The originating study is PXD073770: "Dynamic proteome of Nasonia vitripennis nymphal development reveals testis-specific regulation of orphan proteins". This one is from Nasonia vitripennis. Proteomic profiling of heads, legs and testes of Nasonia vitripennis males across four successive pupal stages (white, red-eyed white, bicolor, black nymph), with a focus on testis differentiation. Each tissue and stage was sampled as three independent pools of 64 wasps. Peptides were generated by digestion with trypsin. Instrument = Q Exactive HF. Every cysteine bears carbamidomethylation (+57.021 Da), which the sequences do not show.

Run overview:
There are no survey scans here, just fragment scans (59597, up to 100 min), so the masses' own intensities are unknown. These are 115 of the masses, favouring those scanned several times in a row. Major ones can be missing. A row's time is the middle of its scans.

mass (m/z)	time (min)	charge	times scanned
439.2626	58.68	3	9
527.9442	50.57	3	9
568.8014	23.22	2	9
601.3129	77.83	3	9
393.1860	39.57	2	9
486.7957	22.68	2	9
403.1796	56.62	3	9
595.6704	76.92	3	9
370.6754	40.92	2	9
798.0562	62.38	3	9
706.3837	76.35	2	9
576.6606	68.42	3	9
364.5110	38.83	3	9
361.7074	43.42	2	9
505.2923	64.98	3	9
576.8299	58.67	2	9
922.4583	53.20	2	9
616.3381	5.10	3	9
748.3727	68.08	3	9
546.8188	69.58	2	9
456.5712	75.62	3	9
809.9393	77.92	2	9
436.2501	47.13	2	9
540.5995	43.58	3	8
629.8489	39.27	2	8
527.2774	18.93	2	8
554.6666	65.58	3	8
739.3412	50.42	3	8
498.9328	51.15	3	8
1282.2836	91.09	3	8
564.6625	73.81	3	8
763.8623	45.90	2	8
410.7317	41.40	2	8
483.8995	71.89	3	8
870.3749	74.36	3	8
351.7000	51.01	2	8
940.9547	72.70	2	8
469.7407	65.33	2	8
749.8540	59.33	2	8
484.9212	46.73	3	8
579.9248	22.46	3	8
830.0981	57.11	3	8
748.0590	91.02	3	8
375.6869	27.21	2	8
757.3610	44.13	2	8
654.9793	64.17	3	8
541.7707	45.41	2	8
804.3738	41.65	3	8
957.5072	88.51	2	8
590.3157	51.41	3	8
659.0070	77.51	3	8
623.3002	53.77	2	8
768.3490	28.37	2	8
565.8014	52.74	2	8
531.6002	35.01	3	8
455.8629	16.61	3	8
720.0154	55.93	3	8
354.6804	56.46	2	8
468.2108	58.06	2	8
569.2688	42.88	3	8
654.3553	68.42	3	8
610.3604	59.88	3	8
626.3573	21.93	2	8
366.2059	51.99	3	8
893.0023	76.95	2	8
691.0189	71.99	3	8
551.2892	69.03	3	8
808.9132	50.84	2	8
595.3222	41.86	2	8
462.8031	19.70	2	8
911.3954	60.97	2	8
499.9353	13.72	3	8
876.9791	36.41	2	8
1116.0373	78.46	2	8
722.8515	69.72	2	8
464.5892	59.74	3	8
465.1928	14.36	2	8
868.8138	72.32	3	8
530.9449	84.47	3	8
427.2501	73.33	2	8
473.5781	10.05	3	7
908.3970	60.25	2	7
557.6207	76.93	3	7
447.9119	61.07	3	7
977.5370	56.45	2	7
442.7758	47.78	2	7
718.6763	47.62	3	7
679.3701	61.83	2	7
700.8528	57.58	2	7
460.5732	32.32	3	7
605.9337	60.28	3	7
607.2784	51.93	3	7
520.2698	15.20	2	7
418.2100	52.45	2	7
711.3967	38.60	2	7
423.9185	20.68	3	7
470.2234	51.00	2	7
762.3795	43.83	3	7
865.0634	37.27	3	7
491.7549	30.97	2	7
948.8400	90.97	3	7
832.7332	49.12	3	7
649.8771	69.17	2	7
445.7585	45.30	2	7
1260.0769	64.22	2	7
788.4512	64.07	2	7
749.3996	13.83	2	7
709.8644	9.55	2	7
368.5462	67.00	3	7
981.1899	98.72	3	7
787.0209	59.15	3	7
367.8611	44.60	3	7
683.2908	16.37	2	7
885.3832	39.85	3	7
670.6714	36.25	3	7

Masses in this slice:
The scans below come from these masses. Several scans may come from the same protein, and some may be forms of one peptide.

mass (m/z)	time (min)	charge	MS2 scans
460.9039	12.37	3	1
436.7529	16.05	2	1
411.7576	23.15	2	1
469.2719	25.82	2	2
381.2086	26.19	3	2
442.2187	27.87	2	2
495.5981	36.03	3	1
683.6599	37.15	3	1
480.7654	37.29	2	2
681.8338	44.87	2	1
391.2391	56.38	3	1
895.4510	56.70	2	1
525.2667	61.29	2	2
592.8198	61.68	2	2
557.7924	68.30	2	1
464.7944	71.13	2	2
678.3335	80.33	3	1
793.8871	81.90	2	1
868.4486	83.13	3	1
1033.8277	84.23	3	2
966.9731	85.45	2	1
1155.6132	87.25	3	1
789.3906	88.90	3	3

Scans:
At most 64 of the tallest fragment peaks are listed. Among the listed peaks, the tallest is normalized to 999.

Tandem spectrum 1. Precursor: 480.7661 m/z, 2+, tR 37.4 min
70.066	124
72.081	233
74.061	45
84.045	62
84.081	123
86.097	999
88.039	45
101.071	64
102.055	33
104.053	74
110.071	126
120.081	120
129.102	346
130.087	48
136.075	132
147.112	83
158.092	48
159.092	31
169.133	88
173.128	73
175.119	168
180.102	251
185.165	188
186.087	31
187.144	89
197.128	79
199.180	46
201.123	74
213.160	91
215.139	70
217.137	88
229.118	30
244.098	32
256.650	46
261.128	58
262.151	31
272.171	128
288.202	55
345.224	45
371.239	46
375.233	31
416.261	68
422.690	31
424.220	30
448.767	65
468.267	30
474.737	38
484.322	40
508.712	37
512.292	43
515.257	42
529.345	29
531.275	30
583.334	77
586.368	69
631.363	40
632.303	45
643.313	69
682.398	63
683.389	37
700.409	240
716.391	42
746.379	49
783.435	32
Call: LM(+15.99)NGLAGIR (strong, 90%)
Protein: Aminopeptidase (A0A7M7TCR3)
Identified fragments:
70.066	124	?
72.081	233	?
74.061	45	?
84.045	62	?
84.081	123	?
86.097	999	imm L/I
88.039	45	?
101.071	64	?
102.055	33	?
104.053	74	imm M
110.071	126	?
120.081	120	?
129.102	346	?
130.087	48	?
136.075	132	?
147.112	83	?
158.092	48	y_1-NH3
159.092	31	?
169.133	88	?
173.128	73	?
175.119	168	y_1
180.102	251	?
185.165	188	?
186.087	31	?
187.144	89	?
197.128	79	b_2-CH4SO
199.180	46	?
201.123	74	?
213.160	91	?
215.139	70	?
217.137	88	?
229.118	30	?
244.098	32	?
256.650	46	?
261.128	58	b_2
262.151	31	?
272.171	128	?
288.202	55	y_2
345.224	45	y_3
371.239	46	?
375.233	31	?
416.261	68	y_4
422.690	31	?
424.220	30	y_8^2
448.767	65	p-CH4SO^2
468.267	30	?
474.737	38	?
484.322	40	?
508.712	37	?
512.292	43	?
515.257	42	?
529.345	29	y_5
531.275	30	?
583.334	77	?
586.368	69	y_6
631.363	40	?
632.303	45	?
643.313	69	?
682.398	63	?
683.389	37	y_7-NH3
700.409	240	y_7
716.391	42	?
746.379	49	?
783.435	32	?

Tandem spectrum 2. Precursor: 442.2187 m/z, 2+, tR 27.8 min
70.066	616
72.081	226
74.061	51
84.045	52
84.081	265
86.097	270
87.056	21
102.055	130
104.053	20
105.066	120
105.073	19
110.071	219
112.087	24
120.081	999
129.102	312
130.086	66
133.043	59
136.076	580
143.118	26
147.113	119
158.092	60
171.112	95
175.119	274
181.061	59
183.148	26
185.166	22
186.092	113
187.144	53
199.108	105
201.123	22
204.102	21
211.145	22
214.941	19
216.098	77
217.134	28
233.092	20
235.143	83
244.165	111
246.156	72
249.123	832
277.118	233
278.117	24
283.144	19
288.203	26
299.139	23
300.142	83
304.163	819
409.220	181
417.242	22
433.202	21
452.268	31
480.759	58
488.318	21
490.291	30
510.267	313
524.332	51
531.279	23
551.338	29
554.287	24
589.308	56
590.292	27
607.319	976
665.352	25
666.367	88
Call: FEPTYAR (very strong, 99%)
Protein: Aminopeptidase (A0A7M7TCR3)
Identified fragments:
70.066	616	imm P
72.081	226	?
74.061	51	imm T
84.045	52	imm E-H2O
84.081	265	?
86.097	270	?
87.056	21	?
102.055	130	imm E
104.053	20	?
105.066	120	?
105.073	19	?
110.071	219	?
112.087	24	imm R-NH3
120.081	999	imm F
129.102	312	?
130.086	66	?
133.043	59	?
136.076	580	imm Y
143.118	26	?
147.113	119	?
158.092	60	y_1-NH3
171.112	95	int PT-CO
175.119	274	y_1
181.061	59	?
183.148	26	?
185.166	22	?
186.092	113	?
187.144	53	?
199.108	105	int PT
201.123	22	?
204.102	21	?
211.145	22	?
214.941	19	?
216.098	77	?
217.134	28	?
233.092	20	?
235.143	83	?
244.165	111	?
246.156	72	y_2
249.123	832	a_2
277.118	233	b_2
278.117	24	?
283.144	19	?
288.203	26	?
299.139	23	?
300.142	83	?
304.163	819	y_5^2
409.220	181	y_3
417.242	22	?
433.202	21	?
452.268	31	?
480.759	58	?
488.318	21	?
490.291	30	?
510.267	313	y_4
524.332	51	?
531.279	23	?
551.338	29	?
554.287	24	?
589.308	56	y_5-H2O
590.292	27	y_5-NH3
607.319	976	y_5
665.352	25	?
666.367	88	?

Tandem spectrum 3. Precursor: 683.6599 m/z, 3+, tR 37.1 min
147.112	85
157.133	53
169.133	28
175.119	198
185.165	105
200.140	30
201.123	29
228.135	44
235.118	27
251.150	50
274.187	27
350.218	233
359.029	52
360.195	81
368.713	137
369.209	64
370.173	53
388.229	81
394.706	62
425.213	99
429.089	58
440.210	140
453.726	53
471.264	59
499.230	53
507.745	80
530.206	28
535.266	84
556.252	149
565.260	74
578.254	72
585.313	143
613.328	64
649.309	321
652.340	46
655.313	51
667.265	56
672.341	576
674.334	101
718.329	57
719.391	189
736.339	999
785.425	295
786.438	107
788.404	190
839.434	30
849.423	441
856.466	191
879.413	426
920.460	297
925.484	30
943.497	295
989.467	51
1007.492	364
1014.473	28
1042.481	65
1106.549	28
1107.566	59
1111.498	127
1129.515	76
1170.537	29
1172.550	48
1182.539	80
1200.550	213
Call: LVHPTGNCYSALSNM(+15.99)NVR (very strong, 99%)
Protein: Aminopeptidase (A0A7M7TCR3)
Identified fragments:
147.112	85	?
157.133	53	?
169.133	28	?
175.119	198	y_1
185.165	105	a_2
200.140	30	?
201.123	29	int LS
228.135	44	?
235.118	27	int HP
251.150	50	?
274.187	27	y_2
350.218	233	b_3
359.029	52	?
360.195	81	b_7^2
368.713	137	?
369.209	64	?
370.173	53	int PTGN
388.229	81	y_3
394.706	62	?
425.213	99	y_7^2
429.089	58	?
440.210	140	b_8^2
453.726	53	?
471.264	59	y_4-CH4SO
499.230	53	?
507.745	80	?
530.206	28	int PTGNC
535.266	84	y_4
556.252	149	b_10-H2O^2
565.260	74	b_10^2
578.254	72	?
585.313	143	y_5-CH4SO
613.328	64	?
649.309	321	y_5
652.340	46	?
655.313	51	?
667.265	56	?
672.341	576	y_6-CH4SO
674.334	101	?
718.329	57	y_6-H2O
719.391	189	b_7
736.339	999	y_6
785.425	295	y_7-CH4SO
786.438	107	?
788.404	190	?
839.434	30	?
849.423	441	y_7
856.466	191	y_8-CH4SO
879.413	426	b_8
920.460	297	y_8
925.484	30	?
943.497	295	y_9-CH4SO
989.467	51	?
1007.492	364	y_9
1014.473	28	?
1042.481	65	b_9
1106.549	28	?
1107.566	59	?
1111.498	127	b_10-H2O
1129.515	76	b_10
1170.537	29	?
1172.550	48	a_11
1182.539	80	b_11-H2O
1200.550	213	b_11

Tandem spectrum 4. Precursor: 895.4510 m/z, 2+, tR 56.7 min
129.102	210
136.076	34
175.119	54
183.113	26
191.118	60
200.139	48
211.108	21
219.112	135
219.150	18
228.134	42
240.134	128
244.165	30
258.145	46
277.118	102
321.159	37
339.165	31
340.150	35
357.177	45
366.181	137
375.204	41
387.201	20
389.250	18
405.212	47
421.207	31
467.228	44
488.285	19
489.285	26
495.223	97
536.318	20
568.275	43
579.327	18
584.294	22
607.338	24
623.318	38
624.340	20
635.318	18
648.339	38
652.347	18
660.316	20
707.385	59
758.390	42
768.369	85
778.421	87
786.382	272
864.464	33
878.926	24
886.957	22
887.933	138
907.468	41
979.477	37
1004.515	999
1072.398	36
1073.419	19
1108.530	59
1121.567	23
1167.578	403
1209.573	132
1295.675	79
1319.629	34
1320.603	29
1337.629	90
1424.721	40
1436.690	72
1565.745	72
Call: AFFEKYPEAGAGAIYR (very strong, 99%)
Protein: Aminopeptidase (A0A7M7TCR3)
Identified fragments:
129.102	210	?
136.076	34	imm Y
175.119	54	y_1
183.113	26	?
191.118	60	a_2
200.139	48	?
211.108	21	?
219.112	135	b_2
219.150	18	?
228.134	42	?
240.134	128	int EK-H2O
244.165	30	?
258.145	46	int EK
277.118	102	int FE
321.159	37	y_2-NH3
339.165	31	?
340.150	35	?
357.177	45	?
366.181	137	b_3
375.204	41	?
387.201	20	int FEK-H2O
389.250	18	?
405.212	47	int FEK
421.207	31	int EKY
467.228	44	a_4
488.285	19	?
489.285	26	?
495.223	97	b_4
536.318	20	?
568.275	43	int FEKY
579.327	18	y_5
584.294	22	y_11^2
607.338	24	?
623.318	38	b_5
624.340	20	?
635.318	18	?
648.339	38	y_12^2
652.347	18	?
660.316	20	?
707.385	59	y_7
758.390	42	a_6
768.369	85	b_6-H2O
778.421	87	y_8
786.382	272	b_6
864.464	33	?
878.926	24	?
886.957	22	?
887.933	138	?
907.468	41	y_9
979.477	37	?
1004.515	999	y_10
1072.398	36	?
1073.419	19	?
1108.530	59	?
1121.567	23	?
1167.578	403	y_11
1209.573	132	?
1295.675	79	y_12
1319.629	34	?
1320.603	29	?
1337.629	90	?
1424.721	40	y_13
1436.690	72	?
1565.745	72	?

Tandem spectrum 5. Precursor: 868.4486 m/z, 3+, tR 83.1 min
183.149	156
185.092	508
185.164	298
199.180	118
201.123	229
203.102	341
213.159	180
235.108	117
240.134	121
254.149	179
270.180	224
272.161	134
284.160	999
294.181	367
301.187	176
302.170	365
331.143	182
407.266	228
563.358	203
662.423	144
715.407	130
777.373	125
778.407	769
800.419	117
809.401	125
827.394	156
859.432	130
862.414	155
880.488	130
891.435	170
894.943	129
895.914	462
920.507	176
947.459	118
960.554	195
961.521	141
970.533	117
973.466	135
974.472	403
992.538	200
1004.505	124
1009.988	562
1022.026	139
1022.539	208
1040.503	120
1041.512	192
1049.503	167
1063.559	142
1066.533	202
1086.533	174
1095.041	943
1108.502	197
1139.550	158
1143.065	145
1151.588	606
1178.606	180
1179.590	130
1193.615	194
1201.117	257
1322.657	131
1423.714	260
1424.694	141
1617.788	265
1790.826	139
Call: TTVLGLACAVGHTECLEEVGVIFK (very strong, 99%)
Protein: Aminopeptidase (A0A7M7TCR3)
Identified fragments:
183.149	156	?
185.092	508	b_2-H2O
185.164	298	int VL-CO
199.180	118	?
201.123	229	int TV
203.102	341	b_2
213.159	180	int VL
235.108	117	?
240.134	121	?
254.149	179	?
270.180	224	int VLG
272.161	134	?
284.160	999	b_3-H2O
294.181	367	y_2
301.187	176	?
302.170	365	b_3
331.143	182	int CAV
407.266	228	y_3
563.358	203	y_5
662.423	144	y_6
715.407	130	?
777.373	125	?
778.407	769	?
800.419	117	?
809.401	125	y_14^2
827.394	156	?
859.432	130	?
862.414	155	?
880.488	130	?
891.435	170	?
894.943	129	?
895.914	462	?
920.507	176	y_8
947.459	118	?
960.554	195	?
961.521	141	?
970.533	117	?
973.466	135	?
974.472	403	y_17^2
992.538	200	?
1004.505	124	?
1009.988	562	y_18^2
1022.026	139	?
1022.539	208	?
1040.503	120	b_20-H2O^2
1041.512	192	?
1049.503	167	b_20^2
1063.559	142	?
1066.533	202	y_19^2
1086.533	174	y_20-NH3^2
1095.041	943	y_20^2
1108.502	197	?
1139.550	158	?
1143.065	145	y_21-NH3^2
1151.588	606	y_21^2
1178.606	180	?
1179.590	130	?
1193.615	194	y_10
1201.117	257	y_22^2
1322.657	131	y_11
1423.714	260	y_12
1424.694	141	?
1617.788	265	y_14
1790.826	139	?

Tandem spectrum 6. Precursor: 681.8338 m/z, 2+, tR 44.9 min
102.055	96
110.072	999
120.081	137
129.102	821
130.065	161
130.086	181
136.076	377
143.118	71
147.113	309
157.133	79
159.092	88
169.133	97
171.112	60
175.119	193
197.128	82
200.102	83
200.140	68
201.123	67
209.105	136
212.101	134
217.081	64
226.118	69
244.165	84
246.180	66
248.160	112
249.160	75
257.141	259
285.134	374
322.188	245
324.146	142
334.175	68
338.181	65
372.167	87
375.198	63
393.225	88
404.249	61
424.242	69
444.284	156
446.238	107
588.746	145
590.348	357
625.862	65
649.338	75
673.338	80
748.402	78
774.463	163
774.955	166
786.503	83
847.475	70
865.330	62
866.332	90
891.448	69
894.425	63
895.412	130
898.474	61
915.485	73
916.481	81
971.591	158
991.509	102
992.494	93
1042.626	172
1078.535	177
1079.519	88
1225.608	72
Call: HFSPWYVANNK (very strong, 99%)
Protein: Aminopeptidase (A0A7M7TCR3)
Identified fragments:
102.055	96	?
110.072	999	imm H
120.081	137	imm F
129.102	821	y_1-H2O
130.065	161	?
130.086	181	y_1-NH3
136.076	377	imm Y
143.118	71	?
147.113	309	y_1
157.133	79	?
159.092	88	imm W
169.133	97	?
171.112	60	?
175.119	193	?
197.128	82	?
200.102	83	?
200.140	68	?
201.123	67	?
209.105	136	?
212.101	134	?
217.081	64	?
226.118	69	?
244.165	84	?
246.180	66	?
248.160	112	?
249.160	75	?
257.141	259	a_2
285.134	374	b_2
322.188	245	?
324.146	142	?
334.175	68	int YVA
338.181	65	?
372.167	87	b_3
375.198	63	y_3
393.225	88	?
404.249	61	?
424.242	69	?
444.284	156	?
446.238	107	y_4
588.746	145	?
590.348	357	?
625.862	65	?
649.338	75	?
673.338	80	?
748.402	78	?
774.463	163	?
774.955	166	?
786.503	83	?
847.475	70	?
865.330	62	?
866.332	90	?
891.448	69	?
894.425	63	?
895.412	130	?
898.474	61	?
915.485	73	?
916.481	81	?
971.591	158	?
991.509	102	y_8
992.494	93	?
1042.626	172	?
1078.535	177	y_9
1079.519	88	?
1225.608	72	y_10
Probably co-isolated: LAHANAAVVLSAVK [z=2] - 246.180 [y_2]; 322.188 [b_3]; 393.225 [b_4]; 404.249 [y_4]; 847.475 [b_9]; 971.591 [y_10]; 1042.626 [y_11]

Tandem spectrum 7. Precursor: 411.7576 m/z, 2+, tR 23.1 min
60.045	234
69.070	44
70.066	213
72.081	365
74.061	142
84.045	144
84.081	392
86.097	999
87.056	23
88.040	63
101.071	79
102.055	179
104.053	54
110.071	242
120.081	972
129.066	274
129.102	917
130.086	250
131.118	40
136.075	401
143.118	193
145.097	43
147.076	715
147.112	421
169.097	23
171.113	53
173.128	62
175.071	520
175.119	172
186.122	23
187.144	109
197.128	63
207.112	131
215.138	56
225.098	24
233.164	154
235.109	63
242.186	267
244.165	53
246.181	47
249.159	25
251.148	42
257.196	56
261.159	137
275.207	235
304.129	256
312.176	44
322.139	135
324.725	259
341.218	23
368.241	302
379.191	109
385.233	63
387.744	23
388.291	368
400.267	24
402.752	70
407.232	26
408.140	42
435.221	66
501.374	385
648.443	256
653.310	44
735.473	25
Call: SSFILKK (very strong, 99%)
Protein: Aminopeptidase (A0A7M7TCR3)
Identified fragments:
60.045	234	a_1
69.070	44	?
70.066	213	?
72.081	365	?
74.061	142	?
84.045	144	?
84.081	392	imm K-NH3
86.097	999	imm L/I
87.056	23	?
88.040	63	?
101.071	79	?
102.055	179	?
104.053	54	?
110.071	242	?
120.081	972	imm F
129.066	274	?
129.102	917	y_1-H2O
130.086	250	y_1-NH3
131.118	40	?
136.075	401	?
143.118	193	?
145.097	43	?
147.076	715	a_2
147.112	421	y_1
169.097	23	?
171.113	53	?
173.128	62	?
175.071	520	b_2
175.119	172	?
186.122	23	?
187.144	109	?
197.128	63	?
207.112	131	int SF-CO
215.138	56	?
225.098	24	?
233.164	154	int FI-CO
235.109	63	int SF
242.186	267	int LK
244.165	53	?
246.181	47	?
249.159	25	?
251.148	42	?
257.196	56	y_2-H2O
261.159	137	int FI
275.207	235	y_2
304.129	256	b_3-H2O
312.176	44	?
322.139	135	b_3
324.725	259	y_5^2
341.218	23	?
368.241	302	y_6^2
379.191	109	?
385.233	63	?
387.744	23	?
388.291	368	y_3
400.267	24	?
402.752	70	p-H2O^2
407.232	26	?
408.140	42	?
435.221	66	b_4
501.374	385	y_4
648.443	256	y_5
653.310	44	?
735.473	25	y_6

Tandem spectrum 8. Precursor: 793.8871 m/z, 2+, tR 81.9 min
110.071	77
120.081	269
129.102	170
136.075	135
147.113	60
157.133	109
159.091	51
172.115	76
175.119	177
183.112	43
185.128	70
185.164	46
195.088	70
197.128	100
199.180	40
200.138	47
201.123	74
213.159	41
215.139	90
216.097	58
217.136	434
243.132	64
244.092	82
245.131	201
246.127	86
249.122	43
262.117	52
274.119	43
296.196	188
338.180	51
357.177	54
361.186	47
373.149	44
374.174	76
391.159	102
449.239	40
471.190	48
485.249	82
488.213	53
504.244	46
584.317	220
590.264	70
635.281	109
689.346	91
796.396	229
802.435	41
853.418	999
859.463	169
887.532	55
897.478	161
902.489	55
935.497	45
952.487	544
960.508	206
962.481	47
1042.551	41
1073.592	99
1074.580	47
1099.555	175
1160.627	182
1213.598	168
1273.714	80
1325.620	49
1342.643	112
Call: MLENFVGPDVFYR (very strong, 99%)
Protein: Aminopeptidase (A0A7M7TCR3)
Identified fragments:
110.071	77	?
120.081	269	imm F
129.102	170	?
136.075	135	imm Y
147.113	60	?
157.133	109	?
159.091	51	?
172.115	76	?
175.119	177	y_1
183.112	43	?
185.128	70	?
185.164	46	?
195.088	70	?
197.128	100	?
199.180	40	?
200.138	47	?
201.123	74	?
213.159	41	?
215.139	90	int LE-CO
216.097	58	int EN-CO
217.136	434	a_2
243.132	64	int LE
244.092	82	int EN
245.131	201	b_2
246.127	86	?
249.122	43	?
262.117	52	int NF
274.119	43	?
296.196	188	?
338.180	51	y_2
357.177	54	int LEN
361.186	47	int NFV
373.149	44	int ENF-H2O
374.174	76	b_3
391.159	102	int ENF
449.239	40	?
471.190	48	b_4-NH3
485.249	82	y_3
488.213	53	b_4
504.244	46	int LENF
584.317	220	y_4
590.264	70	?
635.281	109	b_5
689.346	91	?
796.396	229	y_6
802.435	41	?
853.418	999	y_7
859.463	169	?
887.532	55	?
897.478	161	?
902.489	55	?
935.497	45	?
952.487	544	y_8
960.508	206	?
962.481	47	?
1042.551	41	?
1073.592	99	?
1074.580	47	?
1099.555	175	y_9
1160.627	182	?
1213.598	168	y_10
1273.714	80	?
1325.620	49	y_11-NH3
1342.643	112	y_11

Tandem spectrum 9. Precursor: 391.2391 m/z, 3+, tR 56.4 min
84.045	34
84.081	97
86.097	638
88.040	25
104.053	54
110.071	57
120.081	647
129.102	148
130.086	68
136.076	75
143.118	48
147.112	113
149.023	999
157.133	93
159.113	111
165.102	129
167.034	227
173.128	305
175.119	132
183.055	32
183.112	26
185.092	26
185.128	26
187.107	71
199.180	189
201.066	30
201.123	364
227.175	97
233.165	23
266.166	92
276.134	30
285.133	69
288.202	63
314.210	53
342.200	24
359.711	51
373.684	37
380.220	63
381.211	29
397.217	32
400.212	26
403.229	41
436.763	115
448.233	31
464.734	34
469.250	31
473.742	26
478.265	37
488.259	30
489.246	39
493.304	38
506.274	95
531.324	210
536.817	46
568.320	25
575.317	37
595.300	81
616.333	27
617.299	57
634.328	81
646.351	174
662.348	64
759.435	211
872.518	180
Call: VSILLDIRDK (very strong, 99%)
Protein: Aminopeptidase (A0A7M7TCR3)
Identified fragments:
84.045	34	?
84.081	97	imm K-NH3
86.097	638	imm L/I
88.040	25	imm D
104.053	54	?
110.071	57	?
120.081	647	?
129.102	148	y_1-H2O
130.086	68	y_1-NH3
136.076	75	?
143.118	48	?
147.112	113	y_1
149.023	999	?
157.133	93	?
159.113	111	a_2
165.102	129	?
167.034	227	?
173.128	305	?
175.119	132	?
183.055	32	?
183.112	26	?
185.092	26	?
185.128	26	?
187.107	71	b_2
199.180	189	?
201.066	30	?
201.123	364	?
227.175	97	?
233.165	23	?
266.166	92	y_4^2
276.134	30	?
285.133	69	?
288.202	63	?
314.210	53	?
342.200	24	int LLD
359.711	51	?
373.684	37	?
380.220	63	y_6^2
381.211	29	?
397.217	32	?
400.212	26	?
403.229	41	?
436.763	115	y_7^2
448.233	31	?
464.734	34	?
469.250	31	?
473.742	26	?
478.265	37	?
488.259	30	?
489.246	39	?
493.304	38	y_8^2
506.274	95	?
531.324	210	y_4
536.817	46	y_9^2
568.320	25	?
575.317	37	?
595.300	81	?
616.333	27	?
617.299	57	?
634.328	81	?
646.351	174	y_5
662.348	64	?
759.435	211	y_6
872.518	180	y_7

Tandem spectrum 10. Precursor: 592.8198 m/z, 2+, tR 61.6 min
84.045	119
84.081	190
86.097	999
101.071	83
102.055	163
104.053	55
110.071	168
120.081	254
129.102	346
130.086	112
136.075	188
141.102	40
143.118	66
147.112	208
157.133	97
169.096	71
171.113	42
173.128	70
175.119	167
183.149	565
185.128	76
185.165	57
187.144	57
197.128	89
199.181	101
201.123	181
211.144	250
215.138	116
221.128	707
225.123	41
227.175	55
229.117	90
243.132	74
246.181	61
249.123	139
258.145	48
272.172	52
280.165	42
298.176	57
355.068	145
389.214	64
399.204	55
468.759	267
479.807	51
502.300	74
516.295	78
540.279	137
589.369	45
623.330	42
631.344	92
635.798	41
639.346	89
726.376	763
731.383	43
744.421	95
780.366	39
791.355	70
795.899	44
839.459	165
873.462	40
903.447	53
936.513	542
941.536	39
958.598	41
Call: TFPISVYTTR (very strong, 99%)
Protein: Aminopeptidase (A0A7M7TCR3)
Identified fragments:
84.045	119	?
84.081	190	?
86.097	999	imm L/I
101.071	83	?
102.055	163	?
104.053	55	?
110.071	168	?
120.081	254	imm F
129.102	346	?
130.086	112	?
136.075	188	imm Y
141.102	40	?
143.118	66	?
147.112	208	?
157.133	97	?
169.096	71	?
171.113	42	?
173.128	70	int IS-CO
175.119	167	y_1
183.149	565	int PI-CO
185.128	76	?
185.165	57	?
187.144	57	?
197.128	89	?
199.181	101	?
201.123	181	int IS
211.144	250	int PI
215.138	116	?
221.128	707	a_2
225.123	41	?
227.175	55	?
229.117	90	?
243.132	74	?
246.181	61	?
249.123	139	b_2
258.145	48	?
272.172	52	?
280.165	42	int PIS-H2O
298.176	57	int PIS
355.068	145	?
389.214	64	?
399.204	55	?
468.759	267	y_8^2
479.807	51	?
502.300	74	?
516.295	78	?
540.279	137	y_4
589.369	45	?
623.330	42	?
631.344	92	?
635.798	41	?
639.346	89	y_5
726.376	763	y_6
731.383	43	?
744.421	95	?
780.366	39	?
791.355	70	?
795.899	44	?
839.459	165	y_7
873.462	40	?
903.447	53	?
936.513	542	y_8
941.536	39	?
958.598	41	?

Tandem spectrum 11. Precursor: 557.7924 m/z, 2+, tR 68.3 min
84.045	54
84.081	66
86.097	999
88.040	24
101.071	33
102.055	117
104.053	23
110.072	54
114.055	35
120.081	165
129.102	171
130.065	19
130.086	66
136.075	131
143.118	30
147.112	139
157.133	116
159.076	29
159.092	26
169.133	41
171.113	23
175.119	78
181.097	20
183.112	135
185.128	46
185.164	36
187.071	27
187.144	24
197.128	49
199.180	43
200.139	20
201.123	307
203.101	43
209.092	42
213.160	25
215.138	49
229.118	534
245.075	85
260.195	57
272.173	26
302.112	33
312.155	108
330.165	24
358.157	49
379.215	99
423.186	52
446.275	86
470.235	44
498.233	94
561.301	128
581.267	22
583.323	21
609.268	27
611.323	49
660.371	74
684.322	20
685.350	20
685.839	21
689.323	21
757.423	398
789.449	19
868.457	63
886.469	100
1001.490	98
Call: LDEPVDWIK (very strong, 99%)
Protein: Aminopeptidase (A0A7M7TCR3)
Identified fragments:
84.045	54	imm E-H2O
84.081	66	imm K-NH3
86.097	999	imm L/I
88.040	24	imm D
101.071	33	?
102.055	117	imm E
104.053	23	?
110.072	54	?
114.055	35	?
120.081	165	?
129.102	171	y_1-H2O
130.065	19	?
130.086	66	y_1-NH3
136.075	131	?
143.118	30	?
147.112	139	y_1
157.133	116	?
159.076	29	?
159.092	26	imm W
169.133	41	int PV-CO
171.113	23	?
175.119	78	?
181.097	20	?
183.112	135	?
185.128	46	?
185.164	36	?
187.071	27	?
187.144	24	?
197.128	49	int PV
199.180	43	?
200.139	20	?
201.123	307	a_2
203.101	43	?
209.092	42	?
213.160	25	?
215.138	49	?
229.118	534	b_2
245.075	85	int DE
260.195	57	y_2
272.173	26	?
302.112	33	int DW
312.155	108	int PVD
330.165	24	a_3
358.157	49	b_3
379.215	99	y_6^2
423.186	52	?
446.275	86	y_3
470.235	44	?
498.233	94	int PVDW
561.301	128	y_4
581.267	22	?
583.323	21	?
609.268	27	?
611.323	49	?
660.371	74	y_5
684.322	20	?
685.350	20	?
685.839	21	?
689.323	21	?
757.423	398	y_6
789.449	19	?
868.457	63	y_7-H2O
886.469	100	y_7
1001.490	98	y_8

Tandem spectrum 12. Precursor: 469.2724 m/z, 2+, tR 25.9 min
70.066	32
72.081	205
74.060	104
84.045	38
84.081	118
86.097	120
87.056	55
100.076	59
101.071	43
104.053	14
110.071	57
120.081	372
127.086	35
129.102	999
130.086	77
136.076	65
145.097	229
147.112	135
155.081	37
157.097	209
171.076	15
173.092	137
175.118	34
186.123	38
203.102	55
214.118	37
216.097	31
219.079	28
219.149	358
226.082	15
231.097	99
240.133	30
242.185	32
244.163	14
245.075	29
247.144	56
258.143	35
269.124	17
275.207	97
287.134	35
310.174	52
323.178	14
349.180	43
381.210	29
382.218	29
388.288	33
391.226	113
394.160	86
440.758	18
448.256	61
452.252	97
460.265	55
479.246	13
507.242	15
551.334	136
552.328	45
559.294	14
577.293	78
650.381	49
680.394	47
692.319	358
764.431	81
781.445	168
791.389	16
Call: GVTEYLKK (very strong, 99%)
Protein: Aminopeptidase (A0A7M7TCR3)
Identified fragments:
70.066	32	?
72.081	205	imm V
74.060	104	imm T
84.045	38	imm E-H2O
84.081	118	imm K-NH3
86.097	120	imm L/I
87.056	55	?
100.076	59	?
101.071	43	?
104.053	14	?
110.071	57	?
120.081	372	?
127.086	35	?
129.102	999	a_2
130.086	77	y_1-NH3
136.076	65	imm Y
145.097	229	?
147.112	135	y_1
155.081	37	?
157.097	209	b_2
171.076	15	?
173.092	137	?
175.118	34	?
186.123	38	?
203.102	55	int TE-CO
214.118	37	?
216.097	31	?
219.079	28	?
219.149	358	?
226.082	15	?
231.097	99	int TE
240.133	30	b_3-H2O
242.185	32	int LK
244.163	14	?
245.075	29	?
247.144	56	?
258.143	35	b_3
269.124	17	?
275.207	97	y_2
287.134	35	?
310.174	52	?
323.178	14	?
349.180	43	?
381.210	29	?
382.218	29	y_6-H2O^2
388.288	33	y_3
391.226	113	y_6^2
394.160	86	int TEY
440.758	18	y_7^2
448.256	61	?
452.252	97	?
460.265	55	p-H2O^2
479.246	13	?
507.242	15	int TEYL
551.334	136	?
552.328	45	?
559.294	14	?
577.293	78	?
650.381	49	?
680.394	47	y_5
692.319	358	?
764.431	81	?
781.445	168	y_6
791.389	16	?
Probably co-isolated: FVDEVSSR [z=2] - 175.118 [y_1]; 247.144 [b_2]; 349.180 [y_3]; 577.293 [y_5]; 692.319 [y_6]; 791.389 [y_7]

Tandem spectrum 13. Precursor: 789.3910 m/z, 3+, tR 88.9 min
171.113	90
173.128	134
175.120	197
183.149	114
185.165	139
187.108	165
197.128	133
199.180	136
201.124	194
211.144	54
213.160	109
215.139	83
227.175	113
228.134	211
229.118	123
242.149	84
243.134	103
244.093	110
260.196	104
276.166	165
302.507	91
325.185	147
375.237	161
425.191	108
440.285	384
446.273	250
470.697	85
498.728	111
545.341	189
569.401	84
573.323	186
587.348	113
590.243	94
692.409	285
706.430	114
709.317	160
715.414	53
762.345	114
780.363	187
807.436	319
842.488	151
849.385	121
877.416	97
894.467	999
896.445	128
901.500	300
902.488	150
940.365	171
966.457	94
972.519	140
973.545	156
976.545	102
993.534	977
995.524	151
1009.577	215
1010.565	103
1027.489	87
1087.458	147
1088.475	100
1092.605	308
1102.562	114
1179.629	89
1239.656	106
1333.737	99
Call: SVPM(+15.99)STYLACFVVSDFVAVTR at M+1 (very strong, 98%)
Protein: Aminopeptidase (A0A7M7TCR3)
Identified fragments:
171.113	90	?
173.128	134	?
175.120	197	y_1
183.149	114	?
185.165	139	?
187.108	165	b_2
197.128	133	?
199.180	136	?
201.124	194	?
211.144	54	?
213.160	109	?
215.139	83	?
227.175	113	?
228.134	211	?
229.118	123	?
242.149	84	?
243.134	103	?
244.093	110	?
260.196	104	?
276.166	165	y_2
302.507	91	?
325.185	147	?
375.237	161	y_3
425.191	108	?
440.285	384	?
446.273	250	y_4
470.697	85	?
498.728	111	?
545.341	189	y_5
569.401	84	?
573.323	186	?
587.348	113	?
590.243	94	?
692.409	285	y_6
706.430	114	?
709.317	160	?
715.414	53	?
762.345	114	?
780.363	187	?
807.436	319	y_7
842.488	151	?
849.385	121	?
877.416	97	b_8-H2O
894.467	999	y_8
896.445	128	?
901.500	300	?
902.488	150	?
940.365	171	?
966.457	94	b_9
972.519	140	?
973.545	156	?
976.545	102	?
993.534	977	y_9
995.524	151	?
1009.577	215	?
1010.565	103	?
1027.489	87	?
1087.458	147	?
1088.475	100	?
1092.605	308	y_10
1102.562	114	?
1179.629	89	?
1239.656	106	y_11
1333.737	99	?

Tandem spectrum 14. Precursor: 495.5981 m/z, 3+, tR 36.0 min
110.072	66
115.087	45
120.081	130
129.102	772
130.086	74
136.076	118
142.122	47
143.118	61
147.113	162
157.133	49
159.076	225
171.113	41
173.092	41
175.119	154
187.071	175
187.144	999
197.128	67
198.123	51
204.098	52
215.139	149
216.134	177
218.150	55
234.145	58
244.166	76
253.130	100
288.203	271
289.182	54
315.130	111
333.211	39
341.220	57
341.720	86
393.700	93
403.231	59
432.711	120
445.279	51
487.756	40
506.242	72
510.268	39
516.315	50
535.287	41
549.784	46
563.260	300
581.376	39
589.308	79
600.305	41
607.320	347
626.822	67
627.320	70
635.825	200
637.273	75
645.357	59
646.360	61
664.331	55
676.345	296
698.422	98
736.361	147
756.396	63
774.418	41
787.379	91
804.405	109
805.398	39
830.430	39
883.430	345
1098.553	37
Compared with scan 2, this peptide measures about 601.35 Da heavier. Recurring here: scan 2's y_1, y_4 and y_5.
Call: TIATSKFEPTYAR (very strong, 99%)
Protein: Aminopeptidase (A0A7M7TCR3)
Identified fragments:
110.072	66	?
115.087	45	?
120.081	130	imm F
129.102	772	?
130.086	74	?
136.076	118	imm Y
142.122	47	?
143.118	61	?
147.113	162	?
157.133	49	?
159.076	225	?
171.113	41	?
173.092	41	?
175.119	154	y_1
187.071	175	?
187.144	999	a_2
197.128	67	b_2-H2O
198.123	51	?
204.098	52	?
215.139	149	b_2
216.134	177	?
218.150	55	?
234.145	58	?
244.166	76	?
253.130	100	?
288.203	271	?
289.182	54	?
315.130	111	?
333.211	39	?
341.220	57	?
341.720	86	?
393.700	93	?
403.231	59	?
432.711	120	?
445.279	51	?
487.756	40	?
506.242	72	?
510.268	39	y_4
516.315	50	?
535.287	41	?
549.784	46	y_9^2
563.260	300	?
581.376	39	?
589.308	79	y_5-H2O
600.305	41	y_10^2
607.320	347	y_5
626.822	67	y_11-H2O^2
627.320	70	y_11-H2O^2 iso1
635.825	200	y_11^2
637.273	75	?
645.357	59	?
646.360	61	?
664.331	55	?
676.345	296	?
698.422	98	?
736.361	147	y_6
756.396	63	?
774.418	41	?
787.379	91	?
804.405	109	?
805.398	39	?
830.430	39	?
883.430	345	y_7
1098.553	37	y_9

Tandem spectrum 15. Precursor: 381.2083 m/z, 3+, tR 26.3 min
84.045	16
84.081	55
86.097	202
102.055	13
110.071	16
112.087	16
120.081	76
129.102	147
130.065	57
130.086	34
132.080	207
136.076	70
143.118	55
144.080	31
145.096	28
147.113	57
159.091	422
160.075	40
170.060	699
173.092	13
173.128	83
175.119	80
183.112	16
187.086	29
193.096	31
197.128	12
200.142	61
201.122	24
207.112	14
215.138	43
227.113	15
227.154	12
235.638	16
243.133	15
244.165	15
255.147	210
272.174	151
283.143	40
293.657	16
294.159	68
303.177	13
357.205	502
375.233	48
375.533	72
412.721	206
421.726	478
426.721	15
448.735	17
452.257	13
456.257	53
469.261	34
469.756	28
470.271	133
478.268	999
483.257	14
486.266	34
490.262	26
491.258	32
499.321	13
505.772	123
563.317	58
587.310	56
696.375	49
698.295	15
Call: WLESRPTPR (very strong, 99%)
Protein: Aminopeptidase (A0A7M7TCR3)
Identified fragments:
84.045	16	imm E-H2O
84.081	55	?
86.097	202	imm L/I
102.055	13	imm E
110.071	16	?
112.087	16	imm R-NH3
120.081	76	?
129.102	147	?
130.065	57	?
130.086	34	?
132.080	207	?
136.076	70	?
143.118	55	?
144.080	31	?
145.096	28	?
147.113	57	?
159.091	422	imm W
160.075	40	?
170.060	699	?
173.092	13	?
173.128	83	?
175.119	80	y_1
183.112	16	?
187.086	29	?
193.096	31	?
197.128	12	?
200.142	61	?
201.122	24	?
207.112	14	?
215.138	43	int LE-CO
227.113	15	?
227.154	12	?
235.638	16	y_4^2
243.133	15	int LE
244.165	15	?
255.147	210	y_2-NH3
272.174	151	y_2
283.143	40	?
293.657	16	?
294.159	68	?
303.177	13	?
357.205	502	y_6^2
375.233	48	?
375.533	72	p-NH3^3
412.721	206	y_7-H2O^2
421.726	478	y_7^2
426.721	15	b_7-H2O^2
448.735	17	?
452.257	13	y_4-H2O
456.257	53	?
469.261	34	y_8-H2O^2
469.756	28	y_8-NH3^2
470.271	133	y_4
478.268	999	y_8^2
483.257	14	?
486.266	34	int LESR
490.262	26	?
491.258	32	?
499.321	13	?
505.772	123	?
563.317	58	?
587.310	56	?
696.375	49	y_6-NH3
698.295	15	?

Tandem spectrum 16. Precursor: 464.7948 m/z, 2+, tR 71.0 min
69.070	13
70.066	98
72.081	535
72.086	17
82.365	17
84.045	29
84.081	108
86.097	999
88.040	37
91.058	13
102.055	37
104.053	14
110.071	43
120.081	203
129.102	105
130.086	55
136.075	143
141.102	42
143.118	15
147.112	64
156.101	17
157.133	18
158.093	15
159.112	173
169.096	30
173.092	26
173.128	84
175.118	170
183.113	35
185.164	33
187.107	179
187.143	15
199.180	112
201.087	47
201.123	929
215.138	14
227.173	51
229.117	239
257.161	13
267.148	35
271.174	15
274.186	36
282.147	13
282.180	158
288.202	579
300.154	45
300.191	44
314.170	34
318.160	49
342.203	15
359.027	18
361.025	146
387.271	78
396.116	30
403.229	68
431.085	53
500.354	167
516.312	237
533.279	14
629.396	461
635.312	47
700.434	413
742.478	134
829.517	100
Relative to scan 9, this peptide measures about 243.12 Da lighter. The peaks in common include that scan's b_2. Shifted by that mass: that scan's y_4 to 288.202 (y_2 here), y_5 to 403.229 (y_3 here), y_6 to 516.312 (y_4 here), y_7 to 629.396 (y_5 here).
Call: VSILLDIR (very strong, 99%)
Protein: Aminopeptidase (A0A7M7TCR3)
Identified fragments:
69.070	13	?
70.066	98	?
72.081	535	imm V
72.086	17	?
82.365	17	?
84.045	29	?
84.081	108	?
86.097	999	imm L/I
88.040	37	imm D
91.058	13	?
102.055	37	?
104.053	14	?
110.071	43	?
120.081	203	?
129.102	105	?
130.086	55	?
136.075	143	?
141.102	42	?
143.118	15	?
147.112	64	?
156.101	17	?
157.133	18	?
158.093	15	y_1-NH3
159.112	173	a_2
169.096	30	b_2-H2O
173.092	26	?
173.128	84	int SI-CO
175.118	170	y_1
183.113	35	int SI-H2O
185.164	33	?
187.107	179	b_2
187.143	15	?
199.180	112	int IL-CO
201.087	47	?
201.123	929	int SI
215.138	14	?
227.173	51	int IL
229.117	239	int LD
257.161	13	?
267.148	35	?
271.174	15	y_2-NH3
274.186	36	?
282.147	13	?
282.180	158	b_3-H2O
288.202	579	y_2
300.154	45	?
300.191	44	b_3
314.170	34	?
318.160	49	?
342.203	15	int LLD
359.027	18	?
361.025	146	?
387.271	78	?
396.116	30	?
403.229	68	y_3
431.085	53	?
500.354	167	?
516.312	237	y_4
533.279	14	?
629.396	461	y_5
635.312	47	?
700.434	413	?
742.478	134	y_6
829.517	100	y_7

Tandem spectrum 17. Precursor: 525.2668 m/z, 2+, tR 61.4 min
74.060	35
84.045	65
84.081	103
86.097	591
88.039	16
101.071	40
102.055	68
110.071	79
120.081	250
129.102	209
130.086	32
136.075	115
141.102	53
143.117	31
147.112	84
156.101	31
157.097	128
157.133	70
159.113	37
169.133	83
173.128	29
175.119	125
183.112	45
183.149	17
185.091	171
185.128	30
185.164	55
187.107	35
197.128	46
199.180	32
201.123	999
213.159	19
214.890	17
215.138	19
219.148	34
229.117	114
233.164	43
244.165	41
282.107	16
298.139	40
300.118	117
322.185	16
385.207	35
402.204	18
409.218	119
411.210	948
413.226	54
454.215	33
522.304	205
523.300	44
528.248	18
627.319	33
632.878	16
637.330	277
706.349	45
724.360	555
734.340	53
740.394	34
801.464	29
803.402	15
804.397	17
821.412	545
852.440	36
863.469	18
Call: DIPSDISFR (very strong, 99%)
Protein: Aminopeptidase (A0A7M7TCR3)
Identified fragments:
74.060	35	?
84.045	65	?
84.081	103	?
86.097	591	imm L/I
88.039	16	a_1
101.071	40	?
102.055	68	?
110.071	79	?
120.081	250	imm F
129.102	209	?
130.086	32	?
136.075	115	?
141.102	53	?
143.117	31	?
147.112	84	?
156.101	31	?
157.097	128	int PS-CO
157.133	70	?
159.113	37	?
169.133	83	?
173.128	29	?
175.119	125	y_1
183.112	45	?
183.149	17	?
185.091	171	int PS
185.128	30	?
185.164	55	?
187.107	35	?
197.128	46	?
199.180	32	?
201.123	999	a_2
213.159	19	?
214.890	17	?
215.138	19	?
219.148	34	?
229.117	114	b_2
233.164	43	?
244.165	41	?
282.107	16	int PSD-H2O
298.139	40	?
300.118	117	int PSD
322.185	16	y_2
385.207	35	?
402.204	18	y_7-H2O^2
409.218	119	y_3
411.210	948	y_7^2
413.226	54	?
454.215	33	?
522.304	205	y_4
523.300	44	?
528.248	18	?
627.319	33	?
632.878	16	?
637.330	277	y_5
706.349	45	y_6-H2O
724.360	555	y_6
734.340	53	?
740.394	34	?
801.464	29	?
803.402	15	y_7-H2O
804.397	17	?
821.412	545	y_7
852.440	36	?
863.469	18	?

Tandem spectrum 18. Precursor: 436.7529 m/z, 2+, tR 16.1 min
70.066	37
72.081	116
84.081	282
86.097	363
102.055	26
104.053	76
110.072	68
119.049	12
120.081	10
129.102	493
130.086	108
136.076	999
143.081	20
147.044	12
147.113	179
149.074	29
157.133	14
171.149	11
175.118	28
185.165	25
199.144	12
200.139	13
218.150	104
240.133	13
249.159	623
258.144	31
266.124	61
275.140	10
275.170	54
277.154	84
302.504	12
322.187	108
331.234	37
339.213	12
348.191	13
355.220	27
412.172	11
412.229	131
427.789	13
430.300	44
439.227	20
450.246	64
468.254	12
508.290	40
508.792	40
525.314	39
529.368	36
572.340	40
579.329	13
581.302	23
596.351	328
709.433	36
Call: YIALHQK (very strong, 99%)
Protein: Aminopeptidase (A0A7M7TCR3)
Identified fragments:
70.066	37	?
72.081	116	?
84.081	282	imm K-NH3
86.097	363	imm L/I
102.055	26	?
104.053	76	?
110.072	68	imm H
119.049	12	?
120.081	10	?
129.102	493	y_1-H2O
130.086	108	y_1-NH3
136.076	999	imm Y
143.081	20	?
147.044	12	?
147.113	179	y_1
149.074	29	?
157.133	14	?
171.149	11	?
175.118	28	?
185.165	25	?
199.144	12	?
200.139	13	?
218.150	104	?
240.133	13	?
249.159	623	a_2
258.144	31	y_2-NH3
266.124	61	int HQ
275.140	10	?
275.170	54	y_2
277.154	84	b_2
302.504	12	?
322.187	108	int ALH
331.234	37	?
339.213	12	?
348.191	13	b_3
355.220	27	y_6^2
412.172	11	?
412.229	131	y_3
427.789	13	?
430.300	44	?
439.227	20	?
450.246	64	int ALHQ
468.254	12	?
508.290	40	y_4-NH3
508.792	40	?
525.314	39	y_4
529.368	36	?
572.340	40	?
579.329	13	y_5-NH3
581.302	23	?
596.351	328	y_5
709.433	36	y_6

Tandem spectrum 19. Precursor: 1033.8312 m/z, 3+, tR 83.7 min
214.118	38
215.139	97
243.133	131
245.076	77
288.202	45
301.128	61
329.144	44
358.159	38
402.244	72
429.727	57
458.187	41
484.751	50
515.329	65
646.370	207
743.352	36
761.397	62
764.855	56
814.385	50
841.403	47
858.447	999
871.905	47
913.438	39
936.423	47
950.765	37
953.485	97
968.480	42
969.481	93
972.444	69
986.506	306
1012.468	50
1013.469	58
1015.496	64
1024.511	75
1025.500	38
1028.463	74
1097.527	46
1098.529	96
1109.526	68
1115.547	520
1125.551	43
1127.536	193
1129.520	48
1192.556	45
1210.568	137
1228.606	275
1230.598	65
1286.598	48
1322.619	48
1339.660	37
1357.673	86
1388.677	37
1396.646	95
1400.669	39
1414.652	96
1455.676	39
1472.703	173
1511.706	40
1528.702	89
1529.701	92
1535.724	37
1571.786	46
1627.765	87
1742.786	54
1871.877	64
Call: ELVDGVYHDVTWNVDEIEQPDMLNLR (very strong, 99%)
Protein: Aminopeptidase (A0A7M7TCR3)
Identified fragments:
214.118	38	int NV
215.139	97	a_2
243.133	131	b_2
245.076	77	int DE
288.202	45	y_2
301.128	61	int YH
329.144	44	int NVD
358.159	38	int DEI
402.244	72	y_3
429.727	57	y_7^2
458.187	41	int NVDE
484.751	50	y_8-H2O^2
515.329	65	y_4
646.370	207	y_5
743.352	36	?
761.397	62	y_6
764.855	56	b_13^2
814.385	50	b_14^2
841.403	47	?
858.447	999	y_7
871.905	47	b_15^2
913.438	39	b_8
936.423	47	b_16^2
950.765	37	?
953.485	97	?
968.480	42	?
969.481	93	y_8-NH3
972.444	69	?
986.506	306	y_8
1012.468	50	?
1013.469	58	?
1015.496	64	?
1024.511	75	?
1025.500	38	?
1028.463	74	b_9
1097.527	46	y_9-H2O
1098.529	96	y_9-NH3
1109.526	68	b_10-H2O
1115.547	520	y_9
1125.551	43	?
1127.536	193	b_10
1129.520	48	?
1192.556	45	?
1210.568	137	b_11-H2O
1228.606	275	?
1230.598	65	?
1286.598	48	?
1322.619	48	?
1339.660	37	y_11-H2O
1357.673	86	y_11
1388.677	37	?
1396.646	95	b_12-H2O
1400.669	39	?
1414.652	96	b_12
1455.676	39	y_12-NH3
1472.703	173	y_12
1511.706	40	?
1528.702	89	b_13
1529.701	92	b_13 iso1
1535.724	37	?
1571.786	46	y_13
1627.765	87	b_14
1742.786	54	b_15
1871.877	64	?

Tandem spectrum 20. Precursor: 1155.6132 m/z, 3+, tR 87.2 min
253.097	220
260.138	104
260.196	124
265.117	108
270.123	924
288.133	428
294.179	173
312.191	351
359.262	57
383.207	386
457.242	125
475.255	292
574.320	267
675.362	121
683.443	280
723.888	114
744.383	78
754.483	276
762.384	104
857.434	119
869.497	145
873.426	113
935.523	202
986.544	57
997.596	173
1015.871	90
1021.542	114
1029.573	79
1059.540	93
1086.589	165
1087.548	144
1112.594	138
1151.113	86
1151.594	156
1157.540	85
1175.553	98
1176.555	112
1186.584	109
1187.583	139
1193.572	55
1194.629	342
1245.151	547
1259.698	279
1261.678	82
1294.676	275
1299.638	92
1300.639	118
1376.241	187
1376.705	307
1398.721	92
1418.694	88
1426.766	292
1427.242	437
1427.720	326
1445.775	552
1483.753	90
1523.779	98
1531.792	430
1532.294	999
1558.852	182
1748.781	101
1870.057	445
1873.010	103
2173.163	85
Call: WTIPITYVTSENSTPTLIWFDKDAPNLVIK at M+2 (very strong, 98%)
Protein: Aminopeptidase (A0A7M7TCR3)
Identified fragments:
253.097	220	?
260.138	104	a_2
260.196	124	y_2
265.117	108	int TY
270.123	924	b_2-H2O
288.133	428	b_2
294.179	173	int TIP-H2O
312.191	351	int TIP
359.262	57	y_3
383.207	386	b_3-H2O
457.242	125	?
475.255	292	int PITY
574.320	267	int PITYV
675.362	121	?
683.443	280	y_6
723.888	114	?
744.383	78	?
754.483	276	y_7
762.384	104	?
857.434	119	?
869.497	145	y_8
873.426	113	?
935.523	202	y_16^2
986.544	57	?
997.596	173	y_9
1015.871	90	?
1021.542	114	y_27^3
1029.573	79	y_18^2
1059.540	93	?
1086.589	165	y_19^2
1087.548	144	?
1112.594	138	?
1151.113	86	y_20^2
1151.594	156	?
1157.540	85	?
1175.553	98	?
1176.555	112	?
1186.584	109	?
1187.583	139	?
1193.572	55	?
1194.629	342	y_21^2
1245.151	547	y_22^2
1259.698	279	y_11
1261.678	82	?
1294.676	275	y_23^2
1299.638	92	?
1300.639	118	?
1376.241	187	y_24^2
1376.705	307	?
1398.721	92	?
1418.694	88	?
1426.766	292	y_25^2
1427.242	437	?
1427.720	326	?
1445.775	552	y_12
1483.753	90	?
1523.779	98	?
1531.792	430	y_27^2
1532.294	999	y_27^2 iso1
1558.852	182	y_13
1748.781	101	?
1870.057	445	y_16
1873.010	103	?
2173.163	85	?

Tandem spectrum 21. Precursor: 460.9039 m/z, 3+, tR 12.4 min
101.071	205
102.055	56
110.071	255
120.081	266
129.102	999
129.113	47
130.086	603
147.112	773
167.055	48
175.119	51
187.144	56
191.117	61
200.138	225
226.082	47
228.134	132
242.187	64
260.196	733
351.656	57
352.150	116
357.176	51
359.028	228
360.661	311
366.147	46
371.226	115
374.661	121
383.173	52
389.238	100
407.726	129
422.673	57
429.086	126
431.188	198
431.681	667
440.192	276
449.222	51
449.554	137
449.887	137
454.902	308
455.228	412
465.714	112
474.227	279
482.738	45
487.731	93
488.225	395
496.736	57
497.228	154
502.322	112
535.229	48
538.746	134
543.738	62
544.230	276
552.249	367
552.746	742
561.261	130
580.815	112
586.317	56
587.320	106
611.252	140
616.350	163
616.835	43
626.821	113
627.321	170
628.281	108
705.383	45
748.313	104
Call: QNDRNHNIEIK (very strong, 99%)
Protein: Aminopeptidase (A0A7M7TCR3)
Identified fragments:
101.071	205	a_1
102.055	56	imm E
110.071	255	imm H
120.081	266	?
129.102	999	y_1-H2O
129.113	47	imm R
130.086	603	y_1-NH3
147.112	773	y_1
167.055	48	?
175.119	51	?
187.144	56	?
191.117	61	?
200.138	225	int NI-CO
226.082	47	b_2-NH3
228.134	132	int NI
242.187	64	y_2-H2O
260.196	733	y_2
351.656	57	?
352.150	116	?
357.176	51	int NIE
359.028	228	?
360.661	311	?
366.147	46	?
371.226	115	y_3-H2O
374.661	121	b_6-NH3^2
383.173	52	b_6^2
389.238	100	y_3
407.726	129	?
422.673	57	?
429.086	126	?
431.188	198	b_7-H2O^2
431.681	667	b_7-NH3^2
440.192	276	b_7^2
449.222	51	?
449.554	137	?
449.887	137	?
454.902	308	p-H2O^3
455.228	412	p-NH3^3
465.714	112	?
474.227	279	?
482.738	45	?
487.731	93	b_8-H2O^2
488.225	395	b_8-NH3^2
496.736	57	b_8^2
497.228	154	?
502.322	112	y_4
535.229	48	?
538.746	134	?
543.738	62	?
544.230	276	?
552.249	367	b_9-H2O^2
552.746	742	b_9-NH3^2
561.261	130	b_9^2
580.815	112	?
586.317	56	?
587.320	106	?
611.252	140	b_5-NH3
616.350	163	?
616.835	43	?
626.821	113	y_10^2
627.321	170	y_10^2 iso1
628.281	108	b_5
705.383	45	?
748.313	104	b_6-NH3

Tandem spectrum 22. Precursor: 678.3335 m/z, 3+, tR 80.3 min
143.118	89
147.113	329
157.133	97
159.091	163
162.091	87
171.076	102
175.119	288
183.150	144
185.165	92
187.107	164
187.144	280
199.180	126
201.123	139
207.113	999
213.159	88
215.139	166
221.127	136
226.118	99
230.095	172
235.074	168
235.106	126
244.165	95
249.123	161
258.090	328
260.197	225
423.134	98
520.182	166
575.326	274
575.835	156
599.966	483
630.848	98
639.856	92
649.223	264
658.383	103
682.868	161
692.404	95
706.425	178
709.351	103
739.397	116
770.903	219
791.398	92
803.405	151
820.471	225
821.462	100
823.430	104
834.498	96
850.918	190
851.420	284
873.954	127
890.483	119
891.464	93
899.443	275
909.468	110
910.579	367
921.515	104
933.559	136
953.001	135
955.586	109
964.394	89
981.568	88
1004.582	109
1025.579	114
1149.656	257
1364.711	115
Call: SFPCFDEPAFKAEFVIK at M+1 (very strong, 99%)
Protein: Aminopeptidase (A0A7M7TCR3)
Identified fragments:
143.118	89	?
147.113	329	y_1
157.133	97	?
159.091	163	?
162.091	87	?
171.076	102	?
175.119	288	?
183.150	144	?
185.165	92	?
187.107	164	?
187.144	280	?
199.180	126	?
201.123	139	?
207.113	999	a_2
213.159	88	?
215.139	166	?
221.127	136	?
226.118	99	?
230.095	172	?
235.074	168	?
235.106	126	b_2
244.165	95	?
249.123	161	?
258.090	328	?
260.197	225	y_2
423.134	98	int CFD
520.182	166	int PCFD
575.326	274	y_10^2
575.835	156	?
599.966	483	y_15^3
630.848	98	y_11-H2O^2
639.856	92	y_11^2
649.223	264	int PCFDE
658.383	103	?
682.868	161	?
692.404	95	?
706.425	178	y_6
709.351	103	?
739.397	116	?
770.903	219	y_13^2
791.398	92	?
803.405	151	?
820.471	225	?
821.462	100	?
823.430	104	?
834.498	96	y_7
850.918	190	y_14^2
851.420	284	y_14^2 iso1
873.954	127	?
890.483	119	?
891.464	93	?
899.443	275	y_15^2
909.468	110	?
910.579	367	?
921.515	104	?
933.559	136	?
953.001	135	?
955.586	109	?
964.394	89	?
981.568	88	y_8
1004.582	109	?
1025.579	114	?
1149.656	257	y_10
1364.711	115	?

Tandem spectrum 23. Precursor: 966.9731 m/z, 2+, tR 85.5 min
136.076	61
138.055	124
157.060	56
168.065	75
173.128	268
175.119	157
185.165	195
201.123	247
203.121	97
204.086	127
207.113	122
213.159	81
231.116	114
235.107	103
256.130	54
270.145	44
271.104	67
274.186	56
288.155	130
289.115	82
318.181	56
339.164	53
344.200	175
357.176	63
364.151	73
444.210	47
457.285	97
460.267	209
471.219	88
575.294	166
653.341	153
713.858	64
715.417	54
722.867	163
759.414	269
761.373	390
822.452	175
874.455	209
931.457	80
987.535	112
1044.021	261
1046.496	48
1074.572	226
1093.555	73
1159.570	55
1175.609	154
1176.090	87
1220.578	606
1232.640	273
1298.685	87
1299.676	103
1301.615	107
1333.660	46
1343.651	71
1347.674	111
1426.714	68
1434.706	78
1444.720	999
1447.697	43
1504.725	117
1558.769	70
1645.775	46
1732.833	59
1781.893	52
Call: SISSNPDGTSLIWDWVR (very strong, 99%)
Protein: Aminopeptidase (A0A7M7TCR3)
Identified fragments:
136.076	61	?
138.055	124	?
157.060	56	?
168.065	75	?
173.128	268	a_2
175.119	157	y_1
185.165	195	?
201.123	247	b_2
203.121	97	?
204.086	127	?
207.113	122	?
213.159	81	?
231.116	114	?
235.107	103	?
256.130	54	?
270.145	44	b_3-H2O
271.104	67	int SSN-H2O
274.186	56	y_2
288.155	130	b_3
289.115	82	int SSN
318.181	56	?
339.164	53	?
344.200	175	?
357.176	63	b_4-H2O
364.151	73	?
444.210	47	?
457.285	97	?
460.267	209	y_3
471.219	88	b_5-H2O
575.294	166	y_4
653.341	153	?
713.858	64	y_12-H2O^2
715.417	54	?
722.867	163	y_12^2
759.414	269	?
761.373	390	y_5
822.452	175	?
874.455	209	y_6
931.457	80	?
987.535	112	y_7
1044.021	261	?
1046.496	48	?
1074.572	226	y_8
1093.555	73	?
1159.570	55	?
1175.609	154	y_9
1176.090	87	?
1220.578	606	?
1232.640	273	y_10
1298.685	87	?
1299.676	103	?
1301.615	107	?
1333.660	46	?
1343.651	71	?
1347.674	111	y_11
1426.714	68	y_12-H2O
1434.706	78	?
1444.720	999	y_12
1447.697	43	?
1504.725	117	?
1558.769	70	y_13
1645.775	46	?
1732.833	59	y_15
1781.893	52	?

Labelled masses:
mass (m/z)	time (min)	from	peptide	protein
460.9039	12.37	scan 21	QNDRNHNIEIK	Aminopeptidase (A0A7M7TCR3)
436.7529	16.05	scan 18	YIALHQK	Aminopeptidase (A0A7M7TCR3)
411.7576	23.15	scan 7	SSFILKK	Aminopeptidase (A0A7M7TCR3)
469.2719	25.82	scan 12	GVTEYLKK	Aminopeptidase (A0A7M7TCR3)
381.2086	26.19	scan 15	WLESRPTPR	Aminopeptidase (A0A7M7TCR3)
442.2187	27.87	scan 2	FEPTYAR	Aminopeptidase (A0A7M7TCR3)
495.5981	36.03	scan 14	TIATSKFEPTYAR	Aminopeptidase (A0A7M7TCR3)
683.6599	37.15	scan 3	LVHPTGNCYSALSNM(+15.99)NVR	Aminopeptidase (A0A7M7TCR3)
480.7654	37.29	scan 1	LM(+15.99)NGLAGIR	Aminopeptidase (A0A7M7TCR3)
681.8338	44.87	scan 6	HFSPWYVANNK	Aminopeptidase (A0A7M7TCR3)
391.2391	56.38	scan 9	VSILLDIRDK	Aminopeptidase (A0A7M7TCR3)
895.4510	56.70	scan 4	AFFEKYPEAGAGAIYR	Aminopeptidase (A0A7M7TCR3)
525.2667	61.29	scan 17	DIPSDISFR	Aminopeptidase (A0A7M7TCR3)
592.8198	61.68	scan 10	TFPISVYTTR	Aminopeptidase (A0A7M7TCR3)
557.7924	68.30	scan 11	LDEPVDWIK	Aminopeptidase (A0A7M7TCR3)
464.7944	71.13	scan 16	VSILLDIR	Aminopeptidase (A0A7M7TCR3)
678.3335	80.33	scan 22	SFPCFDEPAFKAEFVIK at M+1	Aminopeptidase (A0A7M7TCR3)
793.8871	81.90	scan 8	MLENFVGPDVFYR	Aminopeptidase (A0A7M7TCR3)
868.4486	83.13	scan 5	TTVLGLACAVGHTECLEEVGVIFK	Aminopeptidase (A0A7M7TCR3)
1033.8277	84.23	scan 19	ELVDGVYHDVTWNVDEIEQPDMLNLR	Aminopeptidase (A0A7M7TCR3)
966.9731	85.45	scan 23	SISSNPDGTSLIWDWVR	Aminopeptidase (A0A7M7TCR3)
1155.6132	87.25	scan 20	WTIPITYVTSENSTPTLIWFDKDAPNLVIK at M+2	Aminopeptidase (A0A7M7TCR3)
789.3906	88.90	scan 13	SVPM(+15.99)STYLACFVVSDFVAVTR at M+1	Aminopeptidase (A0A7M7TCR3)

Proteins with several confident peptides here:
- Scans 1, 2, 3, 4, 5, 6, 7, 8, 9, 10, 11, 12, 13, 14, 15, 16, 17, 18, 19, 20, 21, 22 and 23: 23 peptides of Aminopeptidase (A0A7M7TCR3). These scans cover residues 73-81, 108-117, 120-126, 139-149, 204-216, 218-252, 271-291, 300-309, 484-504, 580-618, 688-698, 721-770, 822-837, 859-875, 914-929 and 953-961 of its 964 residues.